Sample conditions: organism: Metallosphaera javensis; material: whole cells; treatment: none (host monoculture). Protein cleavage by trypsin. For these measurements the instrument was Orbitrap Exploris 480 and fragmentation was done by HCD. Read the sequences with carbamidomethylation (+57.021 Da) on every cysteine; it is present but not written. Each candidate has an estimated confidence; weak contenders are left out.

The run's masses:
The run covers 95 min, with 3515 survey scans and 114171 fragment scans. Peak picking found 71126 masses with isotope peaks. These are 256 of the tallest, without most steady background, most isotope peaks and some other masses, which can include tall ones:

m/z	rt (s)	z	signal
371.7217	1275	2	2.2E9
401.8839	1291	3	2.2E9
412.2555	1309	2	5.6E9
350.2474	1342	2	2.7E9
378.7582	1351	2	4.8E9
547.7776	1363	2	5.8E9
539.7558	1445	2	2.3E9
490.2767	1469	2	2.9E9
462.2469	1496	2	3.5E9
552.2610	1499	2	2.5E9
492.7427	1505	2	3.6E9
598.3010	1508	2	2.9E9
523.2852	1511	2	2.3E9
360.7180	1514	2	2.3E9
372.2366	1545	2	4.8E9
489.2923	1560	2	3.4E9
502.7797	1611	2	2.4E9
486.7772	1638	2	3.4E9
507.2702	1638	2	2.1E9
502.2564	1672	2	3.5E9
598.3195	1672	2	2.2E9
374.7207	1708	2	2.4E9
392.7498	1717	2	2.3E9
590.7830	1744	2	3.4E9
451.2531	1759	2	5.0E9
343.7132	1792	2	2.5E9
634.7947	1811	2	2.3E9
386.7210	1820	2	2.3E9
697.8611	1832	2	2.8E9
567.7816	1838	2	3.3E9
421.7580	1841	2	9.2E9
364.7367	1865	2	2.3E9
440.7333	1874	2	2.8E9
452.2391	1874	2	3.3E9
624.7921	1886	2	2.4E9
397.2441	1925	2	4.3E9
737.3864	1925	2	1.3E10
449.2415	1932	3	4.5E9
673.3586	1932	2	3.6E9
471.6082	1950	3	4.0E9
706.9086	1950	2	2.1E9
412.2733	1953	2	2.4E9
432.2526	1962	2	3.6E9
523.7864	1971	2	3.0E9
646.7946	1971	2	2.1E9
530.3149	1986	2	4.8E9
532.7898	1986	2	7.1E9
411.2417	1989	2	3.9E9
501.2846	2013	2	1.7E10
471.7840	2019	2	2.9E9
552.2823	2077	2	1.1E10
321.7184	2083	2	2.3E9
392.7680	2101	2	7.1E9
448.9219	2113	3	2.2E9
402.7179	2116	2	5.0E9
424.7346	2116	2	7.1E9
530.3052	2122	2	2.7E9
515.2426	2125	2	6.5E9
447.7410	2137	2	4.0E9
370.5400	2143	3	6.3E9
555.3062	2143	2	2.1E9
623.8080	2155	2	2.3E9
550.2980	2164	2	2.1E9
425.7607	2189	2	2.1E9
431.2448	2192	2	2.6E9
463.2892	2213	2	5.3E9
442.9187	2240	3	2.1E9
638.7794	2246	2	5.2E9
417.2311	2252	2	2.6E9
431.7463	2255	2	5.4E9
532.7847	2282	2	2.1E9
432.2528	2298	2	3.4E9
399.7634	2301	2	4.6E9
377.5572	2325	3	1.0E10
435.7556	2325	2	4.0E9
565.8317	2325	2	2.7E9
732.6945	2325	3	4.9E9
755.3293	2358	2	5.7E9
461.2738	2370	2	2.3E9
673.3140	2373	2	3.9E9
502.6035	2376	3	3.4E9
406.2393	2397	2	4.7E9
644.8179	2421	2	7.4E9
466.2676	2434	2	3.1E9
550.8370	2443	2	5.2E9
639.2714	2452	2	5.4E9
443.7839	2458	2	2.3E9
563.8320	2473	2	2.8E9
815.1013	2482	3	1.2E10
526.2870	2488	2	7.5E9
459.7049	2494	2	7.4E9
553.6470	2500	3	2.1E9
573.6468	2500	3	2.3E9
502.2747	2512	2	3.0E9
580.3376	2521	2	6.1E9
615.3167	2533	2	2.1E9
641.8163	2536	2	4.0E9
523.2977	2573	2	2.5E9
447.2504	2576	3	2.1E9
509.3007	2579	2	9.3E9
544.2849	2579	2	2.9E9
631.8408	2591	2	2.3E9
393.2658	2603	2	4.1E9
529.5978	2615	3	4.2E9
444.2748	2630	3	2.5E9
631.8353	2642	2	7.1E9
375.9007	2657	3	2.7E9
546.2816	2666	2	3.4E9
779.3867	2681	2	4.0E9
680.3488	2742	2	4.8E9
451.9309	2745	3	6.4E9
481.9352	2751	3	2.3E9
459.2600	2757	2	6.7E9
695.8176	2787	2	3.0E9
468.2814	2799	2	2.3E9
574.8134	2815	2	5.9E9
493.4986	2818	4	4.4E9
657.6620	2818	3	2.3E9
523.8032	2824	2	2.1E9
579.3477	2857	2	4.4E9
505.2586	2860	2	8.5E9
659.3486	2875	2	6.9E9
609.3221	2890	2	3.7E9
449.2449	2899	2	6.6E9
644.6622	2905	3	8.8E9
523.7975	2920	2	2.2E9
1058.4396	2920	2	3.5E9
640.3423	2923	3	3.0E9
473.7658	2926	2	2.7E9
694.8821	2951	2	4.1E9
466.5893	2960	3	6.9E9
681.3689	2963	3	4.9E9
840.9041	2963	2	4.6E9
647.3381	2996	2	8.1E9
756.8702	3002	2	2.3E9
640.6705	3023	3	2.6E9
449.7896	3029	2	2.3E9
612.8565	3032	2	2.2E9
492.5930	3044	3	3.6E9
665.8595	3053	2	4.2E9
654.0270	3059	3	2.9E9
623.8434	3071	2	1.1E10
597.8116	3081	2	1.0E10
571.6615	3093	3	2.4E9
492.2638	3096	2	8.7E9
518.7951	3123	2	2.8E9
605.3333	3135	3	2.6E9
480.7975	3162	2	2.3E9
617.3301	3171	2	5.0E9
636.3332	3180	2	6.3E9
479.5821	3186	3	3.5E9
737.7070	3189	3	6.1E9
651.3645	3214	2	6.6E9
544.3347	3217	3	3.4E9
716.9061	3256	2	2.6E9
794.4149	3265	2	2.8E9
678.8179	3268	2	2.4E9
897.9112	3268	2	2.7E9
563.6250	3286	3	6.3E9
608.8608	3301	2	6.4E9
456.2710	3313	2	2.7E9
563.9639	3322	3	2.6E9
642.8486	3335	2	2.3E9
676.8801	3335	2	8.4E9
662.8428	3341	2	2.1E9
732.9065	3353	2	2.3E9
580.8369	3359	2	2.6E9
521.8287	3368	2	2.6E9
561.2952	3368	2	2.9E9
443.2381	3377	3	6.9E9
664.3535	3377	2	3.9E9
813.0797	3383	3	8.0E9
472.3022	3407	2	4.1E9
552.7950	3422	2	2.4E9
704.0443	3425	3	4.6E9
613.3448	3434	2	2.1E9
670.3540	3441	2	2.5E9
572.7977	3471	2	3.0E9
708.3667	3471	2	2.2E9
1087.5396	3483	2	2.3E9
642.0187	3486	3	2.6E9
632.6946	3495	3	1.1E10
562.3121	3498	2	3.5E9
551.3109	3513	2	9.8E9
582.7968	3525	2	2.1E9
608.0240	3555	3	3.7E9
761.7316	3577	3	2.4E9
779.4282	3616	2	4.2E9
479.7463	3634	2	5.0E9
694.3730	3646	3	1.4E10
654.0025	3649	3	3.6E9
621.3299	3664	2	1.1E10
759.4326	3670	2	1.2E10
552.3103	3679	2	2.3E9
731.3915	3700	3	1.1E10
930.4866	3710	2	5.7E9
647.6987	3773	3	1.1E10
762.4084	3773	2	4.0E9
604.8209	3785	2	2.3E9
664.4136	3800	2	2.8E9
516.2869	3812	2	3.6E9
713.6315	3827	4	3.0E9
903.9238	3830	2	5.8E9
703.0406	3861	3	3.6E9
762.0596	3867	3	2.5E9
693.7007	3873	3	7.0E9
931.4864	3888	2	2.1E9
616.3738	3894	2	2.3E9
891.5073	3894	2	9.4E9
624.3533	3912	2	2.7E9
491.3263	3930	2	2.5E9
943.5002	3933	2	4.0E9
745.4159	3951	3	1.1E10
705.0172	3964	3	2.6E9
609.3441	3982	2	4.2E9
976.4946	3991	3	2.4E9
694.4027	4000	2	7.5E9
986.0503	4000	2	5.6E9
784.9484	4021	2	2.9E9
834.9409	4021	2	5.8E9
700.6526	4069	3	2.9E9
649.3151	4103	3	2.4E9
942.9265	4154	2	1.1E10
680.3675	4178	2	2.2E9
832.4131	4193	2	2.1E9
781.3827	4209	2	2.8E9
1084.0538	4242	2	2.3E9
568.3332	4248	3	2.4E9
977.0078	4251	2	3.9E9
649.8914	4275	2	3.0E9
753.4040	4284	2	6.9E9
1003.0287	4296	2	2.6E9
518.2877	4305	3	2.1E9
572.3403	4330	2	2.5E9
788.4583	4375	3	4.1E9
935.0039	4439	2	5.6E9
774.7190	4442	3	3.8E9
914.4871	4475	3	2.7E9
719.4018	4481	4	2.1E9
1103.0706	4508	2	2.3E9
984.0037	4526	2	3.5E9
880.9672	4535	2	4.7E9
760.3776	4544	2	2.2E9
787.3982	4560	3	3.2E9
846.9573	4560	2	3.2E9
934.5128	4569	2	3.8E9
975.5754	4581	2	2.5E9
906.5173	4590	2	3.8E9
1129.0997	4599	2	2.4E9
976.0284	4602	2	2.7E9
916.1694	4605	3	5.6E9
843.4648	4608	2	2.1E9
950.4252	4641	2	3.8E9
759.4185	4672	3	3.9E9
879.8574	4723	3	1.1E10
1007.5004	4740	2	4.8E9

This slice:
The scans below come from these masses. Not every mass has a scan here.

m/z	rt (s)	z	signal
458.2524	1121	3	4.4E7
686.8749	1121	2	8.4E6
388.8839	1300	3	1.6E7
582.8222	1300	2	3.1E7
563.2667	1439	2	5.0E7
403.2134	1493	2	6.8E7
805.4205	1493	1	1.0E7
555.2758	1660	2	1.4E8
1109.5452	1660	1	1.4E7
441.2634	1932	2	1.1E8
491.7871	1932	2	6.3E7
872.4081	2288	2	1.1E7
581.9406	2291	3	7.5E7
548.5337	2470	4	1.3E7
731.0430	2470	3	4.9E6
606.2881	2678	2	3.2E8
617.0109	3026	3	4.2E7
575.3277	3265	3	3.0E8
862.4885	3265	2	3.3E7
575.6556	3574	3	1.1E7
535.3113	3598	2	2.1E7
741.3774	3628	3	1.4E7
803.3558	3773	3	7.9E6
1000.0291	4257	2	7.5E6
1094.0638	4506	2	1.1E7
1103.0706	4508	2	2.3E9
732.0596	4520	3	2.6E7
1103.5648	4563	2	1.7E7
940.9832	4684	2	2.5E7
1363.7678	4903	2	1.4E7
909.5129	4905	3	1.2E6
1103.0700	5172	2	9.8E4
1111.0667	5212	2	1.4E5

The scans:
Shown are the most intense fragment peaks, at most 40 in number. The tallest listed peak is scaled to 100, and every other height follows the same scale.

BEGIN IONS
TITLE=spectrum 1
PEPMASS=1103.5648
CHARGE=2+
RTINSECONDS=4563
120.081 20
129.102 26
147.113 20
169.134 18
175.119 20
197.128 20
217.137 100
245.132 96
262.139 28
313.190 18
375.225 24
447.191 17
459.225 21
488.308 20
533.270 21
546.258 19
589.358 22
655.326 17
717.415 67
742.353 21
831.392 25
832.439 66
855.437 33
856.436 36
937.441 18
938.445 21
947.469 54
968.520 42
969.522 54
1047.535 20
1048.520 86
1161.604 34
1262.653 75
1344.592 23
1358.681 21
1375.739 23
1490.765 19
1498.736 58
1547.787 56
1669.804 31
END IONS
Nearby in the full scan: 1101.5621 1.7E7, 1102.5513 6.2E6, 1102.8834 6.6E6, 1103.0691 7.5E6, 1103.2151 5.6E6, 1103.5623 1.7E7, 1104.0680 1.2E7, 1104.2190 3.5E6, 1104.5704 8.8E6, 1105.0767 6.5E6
Leading candidate: MLVDSLGDITITN[+0.9840]DGATILDK
Match confidence: possible
Also possible: MLVDSLGDITITN[+0.9840]DGATLLDK (possible)
Ion assignments (first sequence): 129.10: y1-H2O+ | 147.11: y1+ | 217.14: a2+ | 245.13: b2+ | 262.14: y2+ | 375.23: y3+ | 459.23: b4+ | 488.31: y4+ | 546.26: b5+ | 589.36: y5+ | 717.42: y7+ | 831.39: b8+ | 832.44: y8+ | 947.47: y9+ | 1048.52: y10+ | 1161.60: y11+ | 1262.65: y12+ | 1375.74: y13+ | 1490.77: y14+ | 1547.79: y15+

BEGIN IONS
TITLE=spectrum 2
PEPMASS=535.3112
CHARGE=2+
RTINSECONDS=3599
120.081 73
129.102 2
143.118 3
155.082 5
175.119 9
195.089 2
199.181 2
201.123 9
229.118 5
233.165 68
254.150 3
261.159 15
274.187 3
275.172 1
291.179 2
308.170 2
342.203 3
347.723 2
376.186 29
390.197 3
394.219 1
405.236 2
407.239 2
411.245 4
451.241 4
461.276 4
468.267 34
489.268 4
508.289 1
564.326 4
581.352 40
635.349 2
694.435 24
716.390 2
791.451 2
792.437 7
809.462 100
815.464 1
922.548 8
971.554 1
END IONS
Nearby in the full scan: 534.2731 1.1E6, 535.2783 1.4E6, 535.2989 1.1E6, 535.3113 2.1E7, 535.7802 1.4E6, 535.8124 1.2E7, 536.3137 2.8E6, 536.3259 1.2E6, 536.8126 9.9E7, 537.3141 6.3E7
Leading candidate: FIDILGHVR
Match confidence: confident
Ion assignments: 120.08: immonium F | 175.12: y1+ | 195.09: internal-GH | 201.12: internal-ID-CO | 229.12: internal-ID | 233.17: a2+ | 261.16: b2+ | 274.19: y2+ | 291.18: y5++ | 308.17: internal-LGH | 342.20: internal-IDI | 347.72: y6++ | 376.19: b3+ | 394.22: y3-NH3+ | 405.24: y7++ | 407.24: internal-LGHV | 411.25: y3+ | 451.24: y4-NH3+ | 461.28: a4+ | 468.27: y4+ | 489.27: b4+ | 564.33: y5-NH3+ | 581.35: y5+ | 694.44: y6+ | 791.45: y7-H2O+ | 792.44: y7-NH3+ | 809.46: y7+ | 922.55: y8+

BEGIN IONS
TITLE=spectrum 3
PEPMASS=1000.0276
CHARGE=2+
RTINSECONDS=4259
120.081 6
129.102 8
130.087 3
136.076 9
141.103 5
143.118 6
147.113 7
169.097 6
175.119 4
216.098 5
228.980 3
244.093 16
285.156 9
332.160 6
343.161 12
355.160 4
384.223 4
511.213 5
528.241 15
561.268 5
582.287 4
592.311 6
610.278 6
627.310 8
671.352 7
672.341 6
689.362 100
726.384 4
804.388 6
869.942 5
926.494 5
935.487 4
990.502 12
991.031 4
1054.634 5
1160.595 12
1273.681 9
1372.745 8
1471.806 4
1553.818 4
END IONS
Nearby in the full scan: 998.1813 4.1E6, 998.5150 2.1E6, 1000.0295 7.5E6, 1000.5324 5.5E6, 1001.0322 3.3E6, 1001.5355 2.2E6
Leading candidate: NEVNAVVLGISVDPPFSNK
Match confidence: likely
Also possible: NEVNAVVIGISVDPPFSNK (unlikely)
Ion assignments (first sequence): 120.08: immonium F | 129.10: y1-H2O+ | 130.09: y1-NH3+ | 147.11: y1+ | 216.10: a2+ | 244.09: b2+ | 285.16: internal-VNA | 332.16: internal-PFS | 343.16: b3+ | 384.22: internal-VNAV | 511.21: b5-NH3+ | 528.24: b5+ | 592.31: y5+ | 610.28: b6-NH3+ | 627.31: b6+ | 671.35: y6-H2O+ | 672.34: y6-NH3+ | 689.36: y6+ | 726.38: b7+ | 804.39: y7+ | 991.03: parent-H2O++ | 1160.60: y11+ | 1273.68: y12+ | 1372.75: y13+ | 1471.81: y14+

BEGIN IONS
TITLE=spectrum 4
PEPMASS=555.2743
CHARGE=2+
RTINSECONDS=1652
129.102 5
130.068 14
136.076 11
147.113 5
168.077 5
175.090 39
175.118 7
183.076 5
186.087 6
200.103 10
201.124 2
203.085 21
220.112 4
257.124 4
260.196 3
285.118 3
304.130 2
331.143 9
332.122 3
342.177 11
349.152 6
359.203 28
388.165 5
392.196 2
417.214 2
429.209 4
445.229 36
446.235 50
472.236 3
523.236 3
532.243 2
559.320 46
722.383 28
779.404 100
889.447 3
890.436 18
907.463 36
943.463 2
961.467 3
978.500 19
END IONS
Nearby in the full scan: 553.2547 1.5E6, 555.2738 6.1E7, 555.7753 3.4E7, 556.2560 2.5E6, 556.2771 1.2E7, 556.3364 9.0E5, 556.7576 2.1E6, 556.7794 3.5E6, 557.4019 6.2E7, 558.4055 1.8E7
Leading candidate: MAQGYLSPSR
Match confidence: confident
Ion assignments: 136.08: immonium Y | 175.09: a2+ | 175.12: y1+ | 186.09: internal-QG | 200.10: internal-AQ | 201.12: internal-LS | 203.09: b2+ | 257.12: internal-AQG | 331.14: b3+ | 342.18: y3-NH3+ | 349.15: internal-QGY | 359.20: y3+ | 388.17: b4+ | 429.21: y4-NH3+ | 445.23: y8-H2O++ | 446.24: y4+ | 559.32: y5+ | 722.38: y6+ | 779.40: y7+ | 889.45: y8-H2O+ | 890.44: y8-NH3+ | 907.46: y8+ | 961.47: y9-NH3+ | 978.50: y9+

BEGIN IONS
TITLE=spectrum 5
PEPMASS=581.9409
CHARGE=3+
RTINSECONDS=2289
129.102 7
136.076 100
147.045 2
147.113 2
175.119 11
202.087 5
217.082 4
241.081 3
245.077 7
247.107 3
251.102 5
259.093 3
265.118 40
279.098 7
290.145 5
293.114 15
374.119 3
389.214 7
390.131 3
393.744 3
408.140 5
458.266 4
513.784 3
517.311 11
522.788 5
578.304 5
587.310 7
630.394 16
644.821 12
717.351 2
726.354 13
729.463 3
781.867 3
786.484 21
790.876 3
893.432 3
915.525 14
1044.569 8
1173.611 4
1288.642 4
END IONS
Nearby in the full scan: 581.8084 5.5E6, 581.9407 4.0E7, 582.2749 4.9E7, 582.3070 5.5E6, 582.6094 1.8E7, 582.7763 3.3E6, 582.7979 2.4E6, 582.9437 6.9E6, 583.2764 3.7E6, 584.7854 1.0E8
Leading candidate: YEYDEEEGVIKVDR
Match confidence: confident
Ion assignments: 136.08: immonium Y | 175.12: y1+ | 217.08: internal-DE-CO | 241.08: internal-EE-H2O | 245.08: internal-DE | 251.10: internal-YD-CO | 259.09: internal-EE | 265.12: a2+ | 279.10: internal-YD | 290.15: y2+ | 293.11: b2+ | 374.12: internal-DEE | 389.21: y3+ | 390.13: internal-EYD-H2O | 393.74: y7++ | 408.14: internal-EYD | 458.27: y8++ | 513.78: y9-H2O++ | 517.31: y4+ | 522.79: y9++ | 578.30: y10-H2O++ | 587.31: y10++ | 630.39: y5+ | 644.82: y11++ | 717.35: y12-H2O++ | 726.35: y12++ | 729.46: y6+ | 781.87: y13-H2O++ | 786.48: y7+ | 790.88: y13++ | 915.53: y8+ | 1044.57: y9+ | 1173.61: y10+ | 1288.64: y11+

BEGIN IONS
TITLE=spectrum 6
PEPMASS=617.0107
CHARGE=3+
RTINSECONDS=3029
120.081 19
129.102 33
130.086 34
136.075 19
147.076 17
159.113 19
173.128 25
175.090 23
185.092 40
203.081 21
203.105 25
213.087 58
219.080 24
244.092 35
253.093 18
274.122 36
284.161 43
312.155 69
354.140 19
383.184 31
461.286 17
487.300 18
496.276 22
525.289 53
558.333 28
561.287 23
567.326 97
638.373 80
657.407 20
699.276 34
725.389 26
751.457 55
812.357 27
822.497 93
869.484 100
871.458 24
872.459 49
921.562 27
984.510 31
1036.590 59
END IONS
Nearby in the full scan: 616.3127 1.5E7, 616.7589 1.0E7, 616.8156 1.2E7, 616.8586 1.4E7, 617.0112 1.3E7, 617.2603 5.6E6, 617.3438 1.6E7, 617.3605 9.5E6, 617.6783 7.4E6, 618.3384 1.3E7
Leading candidate: TTVVIITHDPDVAAIAGR
Match confidence: probable
Ion assignments: 185.09: b2-H2O+ | 203.11: b2+ | 284.16: b3-H2O+ | 312.16: internal-PDV | 354.14: internal-THD | 487.30: y5+ | 558.33: y6+ | 561.29: y11++ | 657.41: y7+ | 869.48: y9+ | 984.51: y10+

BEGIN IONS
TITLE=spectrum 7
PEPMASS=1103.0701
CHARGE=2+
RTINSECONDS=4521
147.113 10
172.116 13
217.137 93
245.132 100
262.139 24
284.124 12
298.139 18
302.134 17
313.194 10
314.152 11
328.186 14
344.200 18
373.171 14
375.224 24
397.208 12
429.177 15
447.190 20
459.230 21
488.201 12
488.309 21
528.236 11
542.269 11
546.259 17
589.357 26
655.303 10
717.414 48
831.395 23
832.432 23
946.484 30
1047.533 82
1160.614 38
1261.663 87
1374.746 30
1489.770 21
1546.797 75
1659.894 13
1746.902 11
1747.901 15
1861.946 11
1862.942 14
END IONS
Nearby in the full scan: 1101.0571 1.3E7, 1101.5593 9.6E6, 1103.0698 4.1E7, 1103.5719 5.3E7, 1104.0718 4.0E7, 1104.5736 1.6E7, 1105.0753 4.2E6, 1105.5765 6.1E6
Leading candidate: MLVDSLGDITITNDGATILDK
Match confidence: possible
Also possible: MLVDSLGDITITNDGATLLDK (possible)
Ion assignments (first sequence): 147.11: y1+ | 217.14: a2+ | 245.13: b2+ | 262.14: y2+ | 284.12: internal-VDS-H2O | 302.13: internal-VDS | 328.19: internal-LVD | 344.20: b3+ | 373.17: internal-DSLG | 375.22: y3+ | 459.23: b4+ | 488.31: y4+ | 546.26: b5+ | 589.36: y5+ | 717.41: y7+ | 831.40: b8+ | 946.48: y9+ | 1047.53: y10+ | 1160.61: y11+ | 1261.66: y12+ | 1374.75: y13+ | 1489.77: y14+ | 1546.80: y15+ | 1659.89: y16+ | 1746.90: y17+ | 1747.90: y17+ isotope | 1861.95: y18+ | 1862.94: y18+ isotope

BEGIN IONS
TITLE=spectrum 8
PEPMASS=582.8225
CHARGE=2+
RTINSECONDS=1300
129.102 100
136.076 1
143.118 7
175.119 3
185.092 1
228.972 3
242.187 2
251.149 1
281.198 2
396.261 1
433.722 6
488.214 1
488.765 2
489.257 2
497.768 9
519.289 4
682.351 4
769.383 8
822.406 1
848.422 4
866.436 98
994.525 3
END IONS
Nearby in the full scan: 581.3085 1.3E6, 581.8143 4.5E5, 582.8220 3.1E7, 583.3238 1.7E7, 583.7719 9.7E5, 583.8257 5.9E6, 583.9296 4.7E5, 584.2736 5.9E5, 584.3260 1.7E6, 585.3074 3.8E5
Leading candidate: GLKPSYGTVSR
Match confidence: confident
Ion assignments: 136.08: immonium Y | 143.12: a2+ | 175.12: y1+ | 185.09: internal-PS | 242.19: internal-LK | 281.20: b3-H2O+ | 396.26: b4+ | 433.72: y8++ | 488.77: y9-H2O++ | 489.26: y9-NH3++ | 497.77: y9++ | 519.29: y5+ | 682.35: y6+ | 769.38: y7+ | 848.42: y8-H2O+ | 866.44: y8+ | 994.53: y9+

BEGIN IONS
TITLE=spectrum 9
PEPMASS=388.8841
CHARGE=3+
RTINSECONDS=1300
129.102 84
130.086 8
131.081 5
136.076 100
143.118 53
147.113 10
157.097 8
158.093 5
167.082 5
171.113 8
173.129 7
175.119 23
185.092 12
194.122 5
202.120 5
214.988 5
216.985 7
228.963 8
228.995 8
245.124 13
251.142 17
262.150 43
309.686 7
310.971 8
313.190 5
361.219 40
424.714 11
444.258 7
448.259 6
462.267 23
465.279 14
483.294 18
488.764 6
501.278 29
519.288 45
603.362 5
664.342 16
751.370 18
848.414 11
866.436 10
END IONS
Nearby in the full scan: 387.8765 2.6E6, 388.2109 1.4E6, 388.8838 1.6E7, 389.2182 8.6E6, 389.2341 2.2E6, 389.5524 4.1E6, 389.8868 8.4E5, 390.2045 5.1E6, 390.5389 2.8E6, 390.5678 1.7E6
The same neutral mass as scan 8, in a different charge state and at about the same time. Shared peaks include that scan's y1+, y5+ and y8+.
Leading candidate: GLKPSYGTVSR
Match confidence: confident
Ion assignments: 136.08: immonium Y | 143.12: a2+ | 157.10: internal-PS-CO | 158.09: y1-NH3+ | 167.08: internal-PS-H2O | 171.11: b2+ | 175.12: y1+ | 185.09: internal-PS | 245.12: y2-NH3+ | 251.14: y5-H2O++ | 262.15: y2+ | 313.19: internal-KPS | 361.22: y3+ | 424.71: y8-H2O++ | 444.26: y4-H2O+ | 462.27: y4+ | 465.28: b5-H2O+ | 483.29: b5+ | 488.76: y9-H2O++ | 501.28: y5-H2O+ | 519.29: y5+ | 664.34: y6-H2O+ | 751.37: y7-H2O+ | 866.44: y8+

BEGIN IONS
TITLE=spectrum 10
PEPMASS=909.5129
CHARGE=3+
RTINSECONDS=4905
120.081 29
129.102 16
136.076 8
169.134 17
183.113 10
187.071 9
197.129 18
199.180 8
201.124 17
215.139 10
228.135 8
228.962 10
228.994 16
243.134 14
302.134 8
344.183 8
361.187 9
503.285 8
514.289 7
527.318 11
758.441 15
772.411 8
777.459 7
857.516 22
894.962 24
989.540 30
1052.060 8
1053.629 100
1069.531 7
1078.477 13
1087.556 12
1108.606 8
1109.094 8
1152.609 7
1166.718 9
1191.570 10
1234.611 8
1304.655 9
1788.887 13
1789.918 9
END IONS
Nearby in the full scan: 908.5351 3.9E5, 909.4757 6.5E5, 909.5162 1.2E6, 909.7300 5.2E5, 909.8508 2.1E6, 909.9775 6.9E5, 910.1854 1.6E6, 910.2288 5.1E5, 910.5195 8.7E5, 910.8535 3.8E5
Leading candidate: LETVSEISEVFVNLIPVVGVVNELK
Match confidence: probable
Ion assignments: 120.08: immonium F | 129.10: y1-H2O+ | 169.13: internal-PV-CO | 183.11: internal-TV-H2O | 197.13: internal-PV | 201.12: internal-TV | 215.14: a2+ | 228.14: internal-NL | 243.13: b2+ | 344.18: b3+ | 361.19: internal-FVN | 503.29: y4+ | 527.32: y10++ | 758.44: y7+ | 772.41: b7+ | 857.52: y8+ | 1053.63: y10+ | 1069.53: b10-H2O+ | 1087.56: b10+ | 1166.72: y11+ | 1234.61: b11+

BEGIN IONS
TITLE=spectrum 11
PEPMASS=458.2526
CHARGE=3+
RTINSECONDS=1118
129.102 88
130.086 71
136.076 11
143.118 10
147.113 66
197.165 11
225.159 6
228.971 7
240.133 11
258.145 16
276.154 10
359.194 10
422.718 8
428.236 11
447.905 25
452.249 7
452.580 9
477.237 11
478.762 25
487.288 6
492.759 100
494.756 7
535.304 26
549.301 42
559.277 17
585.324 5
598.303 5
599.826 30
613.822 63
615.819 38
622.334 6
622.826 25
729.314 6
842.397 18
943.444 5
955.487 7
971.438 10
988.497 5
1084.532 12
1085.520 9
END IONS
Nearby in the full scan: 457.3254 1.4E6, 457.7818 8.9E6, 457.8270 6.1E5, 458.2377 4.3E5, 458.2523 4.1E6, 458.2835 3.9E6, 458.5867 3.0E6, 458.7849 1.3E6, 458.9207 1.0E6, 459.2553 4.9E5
Leading candidate: K[+14.0157]LARNEEELEK
Match confidence: likely
Ion assignments: 129.10: y1-H2O+ | 130.09: y1-NH3+ | 147.11: y1+ | 258.15: y2-H2O+ | 276.15: y2+ | 428.24: b7++ | 452.25: parent-H2O+++ | 452.58: parent-NH3+++ | 492.76: b8++ | 549.30: b9++ | 559.28: y9++ | 613.82: b10++ | 615.82: y10++

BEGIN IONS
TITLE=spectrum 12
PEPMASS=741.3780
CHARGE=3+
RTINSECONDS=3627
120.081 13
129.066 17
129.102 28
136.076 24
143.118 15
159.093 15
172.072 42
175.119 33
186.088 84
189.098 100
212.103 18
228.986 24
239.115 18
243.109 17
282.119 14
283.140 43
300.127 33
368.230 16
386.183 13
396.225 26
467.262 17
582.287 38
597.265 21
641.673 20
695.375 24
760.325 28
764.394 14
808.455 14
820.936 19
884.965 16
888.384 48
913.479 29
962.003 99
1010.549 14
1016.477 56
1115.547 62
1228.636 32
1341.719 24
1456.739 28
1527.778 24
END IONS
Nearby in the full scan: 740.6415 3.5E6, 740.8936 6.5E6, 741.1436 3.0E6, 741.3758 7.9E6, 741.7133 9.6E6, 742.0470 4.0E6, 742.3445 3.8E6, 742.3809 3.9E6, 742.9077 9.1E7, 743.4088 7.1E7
Leading candidate: GGGQPGGALADLIVKQYGSYDR
Match confidence: confident
Ion assignments: 129.07: internal-GA | 136.08: immonium Y | 172.07: b3+ | 175.12: y1+ | 186.09: internal-GQ | 212.10: internal-PGG | 243.11: internal-GGQ | 282.12: b4-H2O+ | 283.14: internal-GQP | 300.13: b4+ | 396.23: internal-PGGAL | 467.26: internal-PGGALA | 597.27: y5+ | 760.33: y6+ | 764.39: y13++ | 820.94: y14++ | 884.97: y16++ | 888.38: y7+ | 913.48: y17++ | 962.00: y18++ | 1016.48: y8+ | 1115.55: y9+ | 1228.64: y10+ | 1341.72: y11+ | 1456.74: y12+ | 1527.78: y13+

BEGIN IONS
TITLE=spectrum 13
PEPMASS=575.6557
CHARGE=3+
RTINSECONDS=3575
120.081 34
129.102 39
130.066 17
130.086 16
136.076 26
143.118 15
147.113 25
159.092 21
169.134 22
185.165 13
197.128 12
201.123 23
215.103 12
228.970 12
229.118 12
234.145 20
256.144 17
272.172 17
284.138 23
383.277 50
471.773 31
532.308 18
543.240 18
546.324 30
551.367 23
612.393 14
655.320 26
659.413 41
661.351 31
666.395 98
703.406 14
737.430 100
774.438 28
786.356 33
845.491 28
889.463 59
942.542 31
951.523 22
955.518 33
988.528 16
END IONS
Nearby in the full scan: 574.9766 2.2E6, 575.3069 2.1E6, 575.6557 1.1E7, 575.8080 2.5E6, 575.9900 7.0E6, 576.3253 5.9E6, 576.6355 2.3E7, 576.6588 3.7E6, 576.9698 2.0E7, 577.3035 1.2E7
Leading candidate: RLLPAN[+0.9840]AVDLENALSK
Match confidence: confident
Ion assignments: 129.10: y1-H2O+ | 130.09: y1-NH3+ | 147.11: y1+ | 201.12: y4-NH3++ | 215.10: internal-VD | 229.12: internal-DL | 234.15: y2+ | 383.28: b3+ | 532.31: y5+ | 551.37: b5+ | 661.35: y6+ | 666.40: b6+ | 737.43: b7+ | 774.44: y7+ | 889.46: y8+ | 951.52: b9+ | 988.53: y9+

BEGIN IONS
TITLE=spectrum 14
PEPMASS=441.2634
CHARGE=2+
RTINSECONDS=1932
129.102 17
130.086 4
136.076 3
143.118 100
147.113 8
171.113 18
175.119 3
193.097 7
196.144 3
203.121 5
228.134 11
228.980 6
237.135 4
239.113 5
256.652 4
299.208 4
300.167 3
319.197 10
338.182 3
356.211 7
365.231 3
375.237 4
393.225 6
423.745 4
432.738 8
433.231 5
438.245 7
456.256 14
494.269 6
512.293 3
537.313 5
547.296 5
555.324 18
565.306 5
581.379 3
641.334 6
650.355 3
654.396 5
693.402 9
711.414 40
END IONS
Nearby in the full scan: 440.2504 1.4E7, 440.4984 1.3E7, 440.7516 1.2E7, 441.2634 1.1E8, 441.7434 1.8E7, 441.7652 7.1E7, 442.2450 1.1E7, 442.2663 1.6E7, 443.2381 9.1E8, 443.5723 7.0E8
Leading candidate: GLGVVHTAK
Match confidence: confident
Ion assignments: 129.10: y1-H2O+ | 130.09: y1-NH3+ | 143.12: a2+ | 147.11: y1+ | 171.11: b2+ | 228.13: b3+ | 237.14: internal-VH | 239.11: internal-HT | 319.20: y3+ | 338.18: internal-VHT | 356.21: y7++ | 393.23: internal-GVVH | 438.25: y4-H2O+ | 456.26: y4+ | 537.31: y5-H2O+ | 555.32: y5+ | 654.40: y6+ | 693.40: y7-H2O+ | 711.41: y7+

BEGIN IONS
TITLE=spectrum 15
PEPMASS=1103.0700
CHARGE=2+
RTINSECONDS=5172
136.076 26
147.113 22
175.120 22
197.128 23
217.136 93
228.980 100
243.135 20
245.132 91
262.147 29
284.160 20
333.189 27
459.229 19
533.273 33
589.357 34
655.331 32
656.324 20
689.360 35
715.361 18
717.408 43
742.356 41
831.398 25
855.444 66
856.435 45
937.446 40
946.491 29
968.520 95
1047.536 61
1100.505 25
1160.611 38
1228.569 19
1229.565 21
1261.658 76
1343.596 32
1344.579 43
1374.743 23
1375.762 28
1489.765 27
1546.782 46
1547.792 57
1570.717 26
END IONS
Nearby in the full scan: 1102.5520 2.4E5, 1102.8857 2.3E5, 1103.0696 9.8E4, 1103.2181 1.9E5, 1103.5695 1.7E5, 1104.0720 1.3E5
Leading candidate: MLVDSLGDITITNDGATILDK
Match confidence: possible
Also possible: MLVDSLGDITITNDGATLLDK (possible)
Ion assignments (first sequence): 147.11: y1+ | 217.14: a2+ | 245.13: b2+ | 459.23: b4+ | 589.36: y5+ | 717.41: y7+ | 831.40: b8+ | 946.49: y9+ | 1047.54: y10+ | 1160.61: y11+ | 1261.66: y12+ | 1374.74: y13+ | 1489.77: y14+ | 1546.78: y15+ | 1547.79: y15+ isotope

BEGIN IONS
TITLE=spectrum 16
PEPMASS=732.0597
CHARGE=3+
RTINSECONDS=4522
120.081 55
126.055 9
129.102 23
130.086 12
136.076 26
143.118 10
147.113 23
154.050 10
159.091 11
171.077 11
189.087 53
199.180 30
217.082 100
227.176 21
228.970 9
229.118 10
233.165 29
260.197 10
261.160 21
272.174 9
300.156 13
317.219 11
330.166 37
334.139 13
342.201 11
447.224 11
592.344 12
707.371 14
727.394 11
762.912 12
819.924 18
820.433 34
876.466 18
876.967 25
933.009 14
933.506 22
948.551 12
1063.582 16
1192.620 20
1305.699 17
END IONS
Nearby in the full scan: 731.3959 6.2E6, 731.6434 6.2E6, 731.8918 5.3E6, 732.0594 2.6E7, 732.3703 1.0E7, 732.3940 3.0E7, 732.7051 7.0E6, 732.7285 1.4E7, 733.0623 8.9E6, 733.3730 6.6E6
Leading candidate: SEILIDAFLEDKLDFQGIK
Match confidence: confident
Ion assignments: 120.08: immonium F | 129.10: y1-H2O+ | 130.09: y1-NH3+ | 147.11: y1+ | 189.09: a2+ | 199.18: internal-IL-CO | 217.08: b2+ | 227.18: internal-IL | 229.12: internal-ID | 233.17: internal-FL-CO | 260.20: y2+ | 261.16: internal-FL | 300.16: internal-IDA | 317.22: y3+ | 330.17: b3+ | 334.14: internal-DAF | 342.20: internal-LID | 447.22: internal-IDAF | 592.34: y5+ | 707.37: y6+ | 819.92: y14++ | 820.43: y14++ isotope | 876.47: y15++ | 876.97: y15++ isotope | 933.01: y16++ | 933.51: y16++ isotope | 948.55: y8+ | 1063.58: y9+ | 1192.62: y10+ | 1305.70: y11+

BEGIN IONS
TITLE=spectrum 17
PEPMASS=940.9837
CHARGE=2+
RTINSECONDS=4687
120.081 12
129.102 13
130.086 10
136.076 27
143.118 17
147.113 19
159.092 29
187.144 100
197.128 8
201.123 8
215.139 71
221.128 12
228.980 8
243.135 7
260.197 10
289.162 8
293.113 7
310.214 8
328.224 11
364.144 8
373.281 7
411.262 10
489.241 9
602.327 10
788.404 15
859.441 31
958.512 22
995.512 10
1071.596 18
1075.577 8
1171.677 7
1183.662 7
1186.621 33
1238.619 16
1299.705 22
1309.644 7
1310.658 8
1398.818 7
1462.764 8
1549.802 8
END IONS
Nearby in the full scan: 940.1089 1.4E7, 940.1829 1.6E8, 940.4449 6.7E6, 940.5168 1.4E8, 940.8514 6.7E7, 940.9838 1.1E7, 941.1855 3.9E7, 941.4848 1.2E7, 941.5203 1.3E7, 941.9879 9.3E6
Leading candidate: LSMSYIDLVAWLAENR
Match confidence: confident
Ion assignments: 136.08: immonium Y | 159.09: immonium W | 201.12: b2+ | 289.16: y2+ | 489.24: y4+ | 602.33: y5+ | 788.40: y6+ | 859.44: y7+ | 958.51: y8+ | 1071.60: y9+ | 1186.62: y10+ | 1299.71: y11+ | 1462.76: y12+ | 1549.80: y13+

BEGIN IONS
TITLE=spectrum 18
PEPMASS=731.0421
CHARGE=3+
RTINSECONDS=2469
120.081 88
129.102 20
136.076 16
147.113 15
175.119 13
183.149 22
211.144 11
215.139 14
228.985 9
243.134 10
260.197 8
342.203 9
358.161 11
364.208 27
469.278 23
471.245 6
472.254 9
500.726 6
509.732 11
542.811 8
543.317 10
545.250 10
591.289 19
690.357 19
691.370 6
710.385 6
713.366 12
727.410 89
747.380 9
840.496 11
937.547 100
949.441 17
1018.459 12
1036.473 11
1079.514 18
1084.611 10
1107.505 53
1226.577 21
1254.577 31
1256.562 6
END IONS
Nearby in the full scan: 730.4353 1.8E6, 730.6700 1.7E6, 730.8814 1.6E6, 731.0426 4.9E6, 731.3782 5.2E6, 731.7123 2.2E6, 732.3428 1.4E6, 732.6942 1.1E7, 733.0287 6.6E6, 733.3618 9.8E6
Leading candidate: RFSAEVGSDSAFPLPSPK[+14.0157]ER
Match confidence: likely
Also possible: RFSAEVGSDSAFPLPSPKE[+14.0157]R (unlikely)
Ion assignments (first sequence): 120.08: immonium F | 175.12: y1+ | 183.15: internal-PL-CO | 211.14: internal-PL | 364.21: y6++ | 469.28: y8++ | 509.73: b10-H2O++ | 542.81: y9++ | 543.32: y9++ isotope | 545.25: b11-H2O++ | 591.29: b5+ | 690.36: b6+ | 710.39: y6-NH3+ | 727.41: y6+ | 747.38: b7+ | 840.50: y7+ | 937.55: y8+ | 949.44: b9+ | 1018.46: b10-H2O+ | 1036.47: b10+ | 1079.51: a11+ | 1084.61: y9+ | 1107.51: b11+ | 1226.58: a12+ | 1254.58: b12+

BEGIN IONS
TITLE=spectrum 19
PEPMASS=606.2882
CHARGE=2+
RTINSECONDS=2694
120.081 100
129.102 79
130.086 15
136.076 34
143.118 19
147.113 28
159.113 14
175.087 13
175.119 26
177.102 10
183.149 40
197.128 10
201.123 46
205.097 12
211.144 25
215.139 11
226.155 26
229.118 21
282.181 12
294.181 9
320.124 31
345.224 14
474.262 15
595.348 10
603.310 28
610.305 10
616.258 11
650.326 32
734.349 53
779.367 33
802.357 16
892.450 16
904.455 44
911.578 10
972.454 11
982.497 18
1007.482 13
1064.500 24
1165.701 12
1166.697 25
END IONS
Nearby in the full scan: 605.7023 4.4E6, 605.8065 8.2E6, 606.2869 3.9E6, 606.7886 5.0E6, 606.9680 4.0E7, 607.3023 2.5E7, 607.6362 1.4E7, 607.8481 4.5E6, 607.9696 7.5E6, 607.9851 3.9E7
Leading candidate: FGDLEFQEAR
Match confidence: confident
Ion assignments: 120.08: immonium F | 175.12: y1+ | 177.10: a2+ | 205.10: b2+ | 320.12: b3+ | 650.33: y5+ | 779.37: y6+ | 892.45: y7+ | 1007.48: y8+ | 1064.50: y9+

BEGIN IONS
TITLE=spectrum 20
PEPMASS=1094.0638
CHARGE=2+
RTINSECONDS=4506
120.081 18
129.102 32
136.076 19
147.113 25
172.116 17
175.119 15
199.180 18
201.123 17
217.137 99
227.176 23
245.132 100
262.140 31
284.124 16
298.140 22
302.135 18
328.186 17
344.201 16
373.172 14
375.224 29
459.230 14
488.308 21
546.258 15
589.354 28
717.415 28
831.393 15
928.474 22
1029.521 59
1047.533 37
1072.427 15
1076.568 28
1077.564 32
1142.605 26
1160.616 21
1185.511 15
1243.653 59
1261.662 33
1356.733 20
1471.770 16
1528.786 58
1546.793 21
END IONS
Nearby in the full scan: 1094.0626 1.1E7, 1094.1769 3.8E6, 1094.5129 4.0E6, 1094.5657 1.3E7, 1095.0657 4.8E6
Leading candidate: MLVDSLGDITITND[-18.0106]GATILDK
Match confidence: likely
Also possible: MLVDSLGDIT[-18.0106]ITNDGATILDK (unlikely)
Ion assignments (first sequence): 129.10: y1-H2O+ | 147.11: y1+ | 199.18: internal-IL-CO | 201.12: internal-SL | 217.14: a2+ | 227.18: internal-IL | 245.13: b2+ | 262.14: y2+ | 284.12: internal-VDS-H2O | 302.14: internal-VDS | 328.19: internal-LVD | 344.20: b3+ | 373.17: internal-DSLG | 375.22: y3+ | 459.23: b4+ | 488.31: y4+ | 546.26: b5+ | 589.35: y5+ | 717.42: y7+ | 831.39: b8+ | 928.47: y9+ | 1029.52: y10+ | 1142.61: y11+ | 1243.65: y12+ | 1356.73: y13+ | 1471.77: y14+ | 1528.79: y15+

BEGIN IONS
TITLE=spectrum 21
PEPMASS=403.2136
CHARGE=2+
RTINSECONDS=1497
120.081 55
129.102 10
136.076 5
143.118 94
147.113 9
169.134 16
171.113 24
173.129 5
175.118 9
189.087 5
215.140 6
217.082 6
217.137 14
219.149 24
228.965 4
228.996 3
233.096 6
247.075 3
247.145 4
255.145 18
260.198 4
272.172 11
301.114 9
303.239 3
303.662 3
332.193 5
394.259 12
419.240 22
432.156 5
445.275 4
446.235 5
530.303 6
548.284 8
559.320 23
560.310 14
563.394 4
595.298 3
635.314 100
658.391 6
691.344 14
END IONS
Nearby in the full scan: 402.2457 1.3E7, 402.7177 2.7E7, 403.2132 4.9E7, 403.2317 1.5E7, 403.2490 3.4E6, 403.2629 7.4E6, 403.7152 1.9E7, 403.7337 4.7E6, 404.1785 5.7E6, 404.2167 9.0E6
Leading candidate: AVSEFPR
Match confidence: confident
Ion assignments: 120.08: immonium F | 143.12: a2+ | 171.11: b2+ | 175.12: y1+ | 189.09: internal-SE-CO | 217.08: internal-SE | 255.15: y2-NH3+ | 272.17: y2+ | 419.24: y3+ | 548.28: y4+ | 635.31: y5+

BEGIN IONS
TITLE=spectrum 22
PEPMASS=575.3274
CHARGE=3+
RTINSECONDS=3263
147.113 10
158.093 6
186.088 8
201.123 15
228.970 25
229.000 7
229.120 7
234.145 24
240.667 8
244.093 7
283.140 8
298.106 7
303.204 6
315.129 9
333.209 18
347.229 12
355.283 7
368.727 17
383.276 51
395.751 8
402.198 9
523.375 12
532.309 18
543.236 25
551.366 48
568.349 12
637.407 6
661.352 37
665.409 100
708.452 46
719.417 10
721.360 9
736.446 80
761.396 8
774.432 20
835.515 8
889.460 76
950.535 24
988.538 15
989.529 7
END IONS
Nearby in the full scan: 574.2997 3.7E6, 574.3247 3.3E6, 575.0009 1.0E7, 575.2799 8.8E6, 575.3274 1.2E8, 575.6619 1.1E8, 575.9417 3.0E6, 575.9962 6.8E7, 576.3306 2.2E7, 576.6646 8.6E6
Against scan 13, this peptide measures about 0.98 Da lighter. Shared peaks include scan 13's b5+, y1+, y2+, y5+, y6+, y7+, y8+ and y9+. Shifted by that mass: that scan's b6+ to 665.41, b7+ to 736.45, b9+ to 950.54.
Leading candidate: RLLPANAVDLENALSK
Match confidence: confident
Ion assignments: 147.11: y1+ | 158.09: internal-AN-CO | 186.09: internal-AN | 201.12: y4-NH3++ | 229.12: internal-DL | 234.15: y2+ | 240.67: b4++ | 244.09: internal-EN | 283.14: internal-PAN | 315.13: internal-ENA | 333.21: b6++ | 347.23: y3+ | 355.28: a3+ | 368.73: b7++ | 383.28: b3+ | 523.38: a5+ | 532.31: y5+ | 551.37: b5+ | 661.35: y6+ | 665.41: b6+ | 708.45: a7+ | 719.42: b7-NH3+ | 736.45: b7+ | 774.43: y7+ | 835.52: b8+ | 889.46: y8+ | 950.54: b9+ | 988.54: y9+

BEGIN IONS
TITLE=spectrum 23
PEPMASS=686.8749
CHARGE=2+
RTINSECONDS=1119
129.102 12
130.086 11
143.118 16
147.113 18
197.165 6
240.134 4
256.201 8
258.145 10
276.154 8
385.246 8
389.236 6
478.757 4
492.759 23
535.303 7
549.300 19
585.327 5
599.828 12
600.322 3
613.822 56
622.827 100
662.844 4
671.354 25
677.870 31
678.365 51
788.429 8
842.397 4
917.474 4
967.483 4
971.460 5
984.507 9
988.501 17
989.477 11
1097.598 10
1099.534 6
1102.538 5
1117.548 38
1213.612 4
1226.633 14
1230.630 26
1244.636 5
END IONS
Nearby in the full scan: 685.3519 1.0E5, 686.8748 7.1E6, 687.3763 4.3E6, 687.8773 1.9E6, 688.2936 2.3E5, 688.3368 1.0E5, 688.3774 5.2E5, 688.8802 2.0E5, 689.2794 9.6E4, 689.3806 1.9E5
Leading candidate: K[+14.0157]LARNEEELEK
Match confidence: probable
Ion assignments: 129.10: y1-H2O+ | 130.09: y1-NH3+ | 147.11: y1+ | 256.20: b2+ | 258.15: y2-H2O+ | 276.15: y2+ | 389.24: y3+ | 492.76: b8++ | 549.30: b9++ | 613.82: b10++ | 677.87: parent-H2O++ | 678.37: parent-NH3++ | 967.48: b8-NH3+ | 984.51: b8+ | 1097.60: b9+ | 1099.53: y9-H2O+ | 1117.55: y9+ | 1213.61: y10-NH3+ | 1226.63: b10+ | 1230.63: y10+

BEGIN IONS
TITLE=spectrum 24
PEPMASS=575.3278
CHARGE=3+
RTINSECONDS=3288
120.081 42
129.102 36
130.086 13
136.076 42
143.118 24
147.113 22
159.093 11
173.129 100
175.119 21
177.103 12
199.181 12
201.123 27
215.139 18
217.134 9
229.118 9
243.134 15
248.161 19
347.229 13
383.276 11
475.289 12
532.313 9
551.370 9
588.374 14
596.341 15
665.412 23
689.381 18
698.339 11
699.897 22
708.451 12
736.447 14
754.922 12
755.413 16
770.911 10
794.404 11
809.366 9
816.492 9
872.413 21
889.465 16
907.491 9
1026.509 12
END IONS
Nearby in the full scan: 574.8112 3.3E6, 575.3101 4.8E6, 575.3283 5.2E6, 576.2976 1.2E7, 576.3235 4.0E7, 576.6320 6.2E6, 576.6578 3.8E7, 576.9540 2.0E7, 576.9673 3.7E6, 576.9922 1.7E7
The same precursor as scan 22 and at about the same time. The peaks in common include scan 22's b3+, b5+, b6+, b7+, y1+, y3+, y5+ and y8+.
Leading candidate: RLLPANAVDLENALSK
Match confidence: confident
Ion assignments: 129.10: y1-H2O+ | 130.09: y1-NH3+ | 147.11: y1+ | 201.12: y4-NH3++ | 347.23: y3+ | 383.28: b3+ | 532.31: y5+ | 551.37: b5+ | 665.41: b6+ | 689.38: b13++ | 708.45: a7+ | 736.45: b7+ | 889.47: y8+

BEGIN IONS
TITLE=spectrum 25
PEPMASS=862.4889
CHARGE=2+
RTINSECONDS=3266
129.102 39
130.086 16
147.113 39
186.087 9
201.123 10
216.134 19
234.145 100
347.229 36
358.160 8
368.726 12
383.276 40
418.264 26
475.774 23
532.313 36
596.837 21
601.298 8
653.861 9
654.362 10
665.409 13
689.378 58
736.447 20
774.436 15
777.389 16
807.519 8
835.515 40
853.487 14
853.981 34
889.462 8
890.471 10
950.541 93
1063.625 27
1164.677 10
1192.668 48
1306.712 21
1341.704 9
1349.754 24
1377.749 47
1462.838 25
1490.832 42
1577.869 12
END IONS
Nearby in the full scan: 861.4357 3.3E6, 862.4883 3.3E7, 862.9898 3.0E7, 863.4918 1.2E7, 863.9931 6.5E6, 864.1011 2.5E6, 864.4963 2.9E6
The same neutral mass as scan 24, at another charge and at about the same time. The peaks in common include scan 24's b3+, b6+, b7+, b13++, y1+, y3+, y5+ and y8+.
Leading candidate: RLLPANAVDLENALSK
Match confidence: confident
Ion assignments: 129.10: y1-H2O+ | 130.09: y1-NH3+ | 147.11: y1+ | 186.09: internal-AN | 201.12: internal-LS | 216.13: y2-H2O+ | 234.15: y2+ | 347.23: y3+ | 358.16: internal-DLE | 383.28: b3+ | 418.26: y4+ | 475.77: b9++ | 532.31: y5+ | 596.84: b11++ | 653.86: b12++ | 654.36: b12++ isotope | 665.41: b6+ | 689.38: b13++ | 736.45: b7+ | 774.44: y7+ | 807.52: a8+ | 835.52: b8+ | 853.49: parent-H2O++ | 853.98: parent-NH3++ | 889.46: y8+ | 950.54: b9+ | 1063.63: b10+ | 1164.68: a11+ | 1192.67: b11+ | 1306.71: b12+ | 1341.70: y13+ | 1349.75: a13+ | 1377.75: b13+ | 1462.84: a14+ | 1490.83: b14+ | 1577.87: b15+

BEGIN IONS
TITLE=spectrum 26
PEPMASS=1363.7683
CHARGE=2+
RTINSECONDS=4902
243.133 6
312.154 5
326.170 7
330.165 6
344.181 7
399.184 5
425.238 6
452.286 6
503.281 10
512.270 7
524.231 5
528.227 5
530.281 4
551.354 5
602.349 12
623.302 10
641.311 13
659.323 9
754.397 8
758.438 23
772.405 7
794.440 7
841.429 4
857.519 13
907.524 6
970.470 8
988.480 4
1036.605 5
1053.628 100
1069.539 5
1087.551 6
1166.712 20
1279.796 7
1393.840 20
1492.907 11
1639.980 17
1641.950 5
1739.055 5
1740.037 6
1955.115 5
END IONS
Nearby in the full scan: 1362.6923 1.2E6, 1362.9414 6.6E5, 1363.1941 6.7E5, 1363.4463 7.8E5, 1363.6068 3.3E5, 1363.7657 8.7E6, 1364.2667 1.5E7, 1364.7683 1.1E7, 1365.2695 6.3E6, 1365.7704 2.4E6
The same neutral mass as scan 10, at another charge and at about the same time. Recurring here: that scan's b2+, b3+, b7+, b10+, y4+, y7+, y10+ and y11+.
Leading candidate: LETVSEISEVFVNLIPVVGVVNELK
Match confidence: confident
Ion assignments: 243.13: b2+ | 312.15: internal-ETV-H2O | 326.17: b3-H2O+ | 330.17: internal-ETV | 344.18: b3+ | 425.24: b4-H2O+ | 452.29: internal-PVVGV | 503.28: y4+ | 512.27: b5-H2O+ | 530.28: b5+ | 551.35: internal-PVVGVV | 602.35: y5+ | 641.31: b6-H2O+ | 659.32: b6+ | 754.40: b7-H2O+ | 758.44: y7+ | 772.41: b7+ | 841.43: b8-H2O+ | 970.47: b9-H2O+ | 988.48: b9+ | 1036.61: y10-NH3+ | 1053.63: y10+ | 1069.54: b10-H2O+ | 1087.55: b10+ | 1166.71: y11+ | 1279.80: y12+ | 1393.84: y13+ | 1492.91: y14+ | 1639.98: y15+ | 1739.06: y16+ | 1955.12: y18+

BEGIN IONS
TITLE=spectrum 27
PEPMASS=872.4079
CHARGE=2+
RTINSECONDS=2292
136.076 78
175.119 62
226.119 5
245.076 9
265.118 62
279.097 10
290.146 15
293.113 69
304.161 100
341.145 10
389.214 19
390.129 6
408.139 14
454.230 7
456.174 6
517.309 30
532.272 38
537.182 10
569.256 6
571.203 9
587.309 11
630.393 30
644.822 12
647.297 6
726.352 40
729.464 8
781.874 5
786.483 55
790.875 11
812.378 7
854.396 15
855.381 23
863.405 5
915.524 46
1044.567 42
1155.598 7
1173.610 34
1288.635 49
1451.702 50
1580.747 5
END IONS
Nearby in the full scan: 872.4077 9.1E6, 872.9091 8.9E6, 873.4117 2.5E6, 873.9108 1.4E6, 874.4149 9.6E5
Same neutral mass as scan 5, at another charge and at about the same time. The peaks in common include scan 5's y8+, y9+, y10+, y10++, y11+, y11++, y12++ and y13++.
Leading candidate: YEYDEEEGVIKVDR
Match confidence: confident
Ion assignments: 136.08: immonium Y | 175.12: y1+ | 245.08: internal-DE | 265.12: a2+ | 279.10: internal-YD | 290.15: y2+ | 293.11: b2+ | 389.21: y3+ | 390.13: internal-EYD-H2O | 408.14: internal-EYD | 456.17: b3+ | 517.31: y4+ | 537.18: internal-EYDE | 571.20: b4+ | 587.31: y10++ | 630.39: y5+ | 644.82: y11++ | 726.35: y12++ | 729.46: y6+ | 781.87: y13-H2O++ | 786.48: y7+ | 790.88: y13++ | 863.41: parent-H2O++ | 915.52: y8+ | 1044.57: y9+ | 1155.60: y10-H2O+ | 1173.61: y10+ | 1288.64: y11+ | 1451.70: y12+ | 1580.75: y13+

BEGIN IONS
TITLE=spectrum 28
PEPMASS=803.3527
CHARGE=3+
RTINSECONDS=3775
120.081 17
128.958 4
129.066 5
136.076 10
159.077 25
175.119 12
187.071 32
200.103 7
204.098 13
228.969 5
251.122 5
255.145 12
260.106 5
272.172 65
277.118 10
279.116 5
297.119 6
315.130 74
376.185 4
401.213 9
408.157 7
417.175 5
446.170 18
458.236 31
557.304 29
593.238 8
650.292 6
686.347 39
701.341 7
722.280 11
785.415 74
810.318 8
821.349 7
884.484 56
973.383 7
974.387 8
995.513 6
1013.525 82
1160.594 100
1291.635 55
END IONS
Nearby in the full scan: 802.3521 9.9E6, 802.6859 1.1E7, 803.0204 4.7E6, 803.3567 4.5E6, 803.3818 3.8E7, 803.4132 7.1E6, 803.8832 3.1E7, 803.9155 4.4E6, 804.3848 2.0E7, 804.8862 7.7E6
Leading candidate: GTNAYGHLGWFEVYCSICDR at M+3
Match confidence: unlikely
Also possible: GTN[+0.9840]AYGHLGWFEVYCSICDR at M+2 (unlikely)
Ion assignments (first sequence): 120.08: immonium F | 136.08: immonium Y | 159.08: b2+ | 175.12: y1+ | 650.29: y5+ | 810.32: y6+ | 973.38: y7+ | 974.39: y7+ isotope

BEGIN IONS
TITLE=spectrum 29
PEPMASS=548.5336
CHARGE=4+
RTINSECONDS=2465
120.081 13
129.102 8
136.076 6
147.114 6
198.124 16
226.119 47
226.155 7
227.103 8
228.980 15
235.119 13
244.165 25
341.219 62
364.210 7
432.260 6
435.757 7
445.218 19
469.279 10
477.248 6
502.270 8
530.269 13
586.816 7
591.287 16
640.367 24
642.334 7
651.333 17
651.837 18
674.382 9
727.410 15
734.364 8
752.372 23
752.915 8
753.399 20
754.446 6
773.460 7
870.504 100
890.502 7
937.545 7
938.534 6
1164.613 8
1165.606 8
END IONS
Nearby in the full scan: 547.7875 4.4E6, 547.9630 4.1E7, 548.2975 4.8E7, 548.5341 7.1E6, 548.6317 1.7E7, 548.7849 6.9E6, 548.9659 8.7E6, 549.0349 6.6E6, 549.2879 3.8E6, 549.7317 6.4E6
Leading candidate: RFSAEVGSDSAFPLPSPK[+14.0157]ER
Match confidence: unlikely
Also possible: RFSAEVGSDSAFPLPSPKE[+14.0157]R (unlikely)
Ion assignments (first sequence): 120.08: immonium F | 364.21: y6++ | 445.22: b4-NH3+ | 469.28: y8++ | 591.29: b5+ | 727.41: y6+ | 937.55: y8+

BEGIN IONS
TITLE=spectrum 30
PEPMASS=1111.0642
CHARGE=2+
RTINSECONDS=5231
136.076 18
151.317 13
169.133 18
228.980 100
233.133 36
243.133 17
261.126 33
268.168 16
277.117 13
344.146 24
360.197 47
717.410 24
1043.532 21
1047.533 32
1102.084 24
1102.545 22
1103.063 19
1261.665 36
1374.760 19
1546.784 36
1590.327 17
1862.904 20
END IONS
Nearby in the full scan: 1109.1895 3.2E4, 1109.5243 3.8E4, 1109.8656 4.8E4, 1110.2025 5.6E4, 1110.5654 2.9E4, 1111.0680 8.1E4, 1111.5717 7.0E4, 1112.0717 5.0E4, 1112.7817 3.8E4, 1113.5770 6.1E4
Leading candidate: M[+15.9949]LVDSLGDITITNDGATILDK
Match confidence: possible
Also possible: M[+15.9949]LVDSLGDITITNDGATLLDK (possible)
Ion assignments (first sequence): 233.13: a2+ | 261.13: b2+ | 360.20: b3+ | 717.41: y7+ | 1047.53: y10+ | 1102.55: parent-NH3++ | 1261.67: y12+ | 1374.76: y13+ | 1546.78: y15+

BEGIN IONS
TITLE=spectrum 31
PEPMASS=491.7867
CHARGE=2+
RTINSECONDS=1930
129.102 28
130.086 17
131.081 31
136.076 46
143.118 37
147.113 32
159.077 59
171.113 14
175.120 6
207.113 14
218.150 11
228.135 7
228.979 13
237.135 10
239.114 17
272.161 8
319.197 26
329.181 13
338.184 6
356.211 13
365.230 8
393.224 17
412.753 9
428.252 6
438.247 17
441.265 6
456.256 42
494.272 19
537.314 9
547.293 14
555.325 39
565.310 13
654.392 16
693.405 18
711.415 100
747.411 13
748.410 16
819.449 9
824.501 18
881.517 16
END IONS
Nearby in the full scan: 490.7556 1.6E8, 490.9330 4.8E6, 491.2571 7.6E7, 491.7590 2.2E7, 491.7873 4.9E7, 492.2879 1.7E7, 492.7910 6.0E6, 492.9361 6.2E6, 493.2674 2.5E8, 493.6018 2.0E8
Against scan 14, the neutral mass is about 101.05 Da heavier. The two peak together, so the shorter may have broken off the longer in the ion source. Recurring here: that scan's y1+, y3+, y4+, y5+, y6+, y7+ and y7++. Shifted by that mass: scan 14's b2+ to 272.16 (b3+ here), b3+ to 329.18 (b4+ here).
Leading candidate: TGLGVVHTAK
Match confidence: confident
Ion assignments: 129.10: y1-H2O+ | 130.09: y1-NH3+ | 131.08: a2+ | 143.12: internal-GL-CO | 147.11: y1+ | 159.08: b2+ | 171.11: internal-GL | 218.15: y2+ | 228.14: internal-GLG | 237.14: internal-VH | 239.11: internal-HT | 272.16: b3+ | 319.20: y3+ | 329.18: b4+ | 338.18: internal-VHT | 356.21: y7++ | 393.22: internal-GVVH | 412.75: y8++ | 428.25: b5+ | 438.25: y4-H2O+ | 441.27: y9++ | 456.26: y4+ | 537.31: y5-H2O+ | 555.33: y5+ | 654.39: y6+ | 693.41: y7-H2O+ | 711.42: y7+ | 747.41: b8-H2O+ | 824.50: y8+ | 881.52: y9+

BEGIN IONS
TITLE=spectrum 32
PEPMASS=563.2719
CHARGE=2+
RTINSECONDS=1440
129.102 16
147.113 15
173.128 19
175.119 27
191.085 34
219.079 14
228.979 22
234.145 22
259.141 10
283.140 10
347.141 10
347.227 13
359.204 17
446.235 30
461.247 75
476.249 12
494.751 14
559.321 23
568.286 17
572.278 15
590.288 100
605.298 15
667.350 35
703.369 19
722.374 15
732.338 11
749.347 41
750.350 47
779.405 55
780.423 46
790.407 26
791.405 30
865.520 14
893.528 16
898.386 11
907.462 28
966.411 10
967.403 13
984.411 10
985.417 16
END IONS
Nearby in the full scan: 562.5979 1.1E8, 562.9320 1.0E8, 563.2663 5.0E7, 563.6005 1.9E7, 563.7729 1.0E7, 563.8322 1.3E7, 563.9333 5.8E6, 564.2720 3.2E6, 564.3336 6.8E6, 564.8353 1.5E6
Compared with scan 4, the neutral mass is about 16.00 Da heavier. The peaks in common include that scan's y1+, y3+, y4+, y5+, y7+ and y8+. Shifted by that mass: that scan's b2+ to 219.08, b3+ to 347.14.
Leading candidate: M[+15.9949]AQGYLSPSR
Match confidence: confident
Ion assignments: 175.12: y1+ | 191.09: a2+ | 219.08: b2+ | 283.14: b3-CH4SO+ | 347.14: b3+ | 359.20: y3+ | 446.24: y4+ | 559.32: y5+ | 779.41: y7+ | 907.46: y8+

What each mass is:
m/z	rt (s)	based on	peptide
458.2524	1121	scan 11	K[+14.0157]LARNEEELEK (uncertain)
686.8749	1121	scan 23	K[+14.0157]LARNEEELEK
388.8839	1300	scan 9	GLKPSYGTVSR
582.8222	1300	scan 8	GLKPSYGTVSR
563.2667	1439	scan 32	M[+15.9949]AQGYLSPSR
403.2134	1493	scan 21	AVSEFPR
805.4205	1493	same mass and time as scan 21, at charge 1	AVSEFPR
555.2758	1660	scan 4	MAQGYLSPSR
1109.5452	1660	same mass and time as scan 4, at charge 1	MAQGYLSPSR
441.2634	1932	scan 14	GLGVVHTAK
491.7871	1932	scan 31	TGLGVVHTAK
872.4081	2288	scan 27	YEYDEEEGVIKVDR
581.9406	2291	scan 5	YEYDEEEGVIKVDR
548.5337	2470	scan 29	RFSAEVGSDSAFPLPSPK[+14.0157]ER (only a guess)
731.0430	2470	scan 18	RFSAEVGSDSAFPLPSPK[+14.0157]ER (site uncertain)
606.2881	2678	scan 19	FGDLEFQEAR
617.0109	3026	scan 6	TTVVIITHDPDVAAIAGR
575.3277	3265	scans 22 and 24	RLLPANAVDLENALSK
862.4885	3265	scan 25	RLLPANAVDLENALSK
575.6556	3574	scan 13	RLLPAN[+0.9840]AVDLENALSK
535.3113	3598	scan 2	FIDILGHVR
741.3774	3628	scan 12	GGGQPGGALADLIVKQYGSYDR
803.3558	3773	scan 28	GTNAYGHLGWFEVYCSICDR at M+3 (only a guess)
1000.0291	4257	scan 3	NEVNAVVLGISVDPPFSNK (I or L uncertain)
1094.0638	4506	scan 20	MLVDSLGDITITND[-18.0106]GATILDK (site uncertain)
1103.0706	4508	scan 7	MLVDSLGDITITNDGATILDK (I or L uncertain)
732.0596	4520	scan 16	SEILIDAFLEDKLDFQGIK
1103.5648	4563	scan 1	MLVDSLGDITITN[+0.9840]DGATILDK (I or L uncertain)
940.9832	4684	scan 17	LSMSYIDLVAWLAENR
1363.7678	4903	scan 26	LETVSEISEVFVNLIPVVGVVNELK
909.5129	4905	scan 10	LETVSEISEVFVNLIPVVGVVNELK
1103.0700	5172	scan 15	MLVDSLGDITITNDGATILDK (I or L uncertain)
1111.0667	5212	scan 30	M[+15.9949]LVDSLGDITITNDGATILDK (I or L uncertain)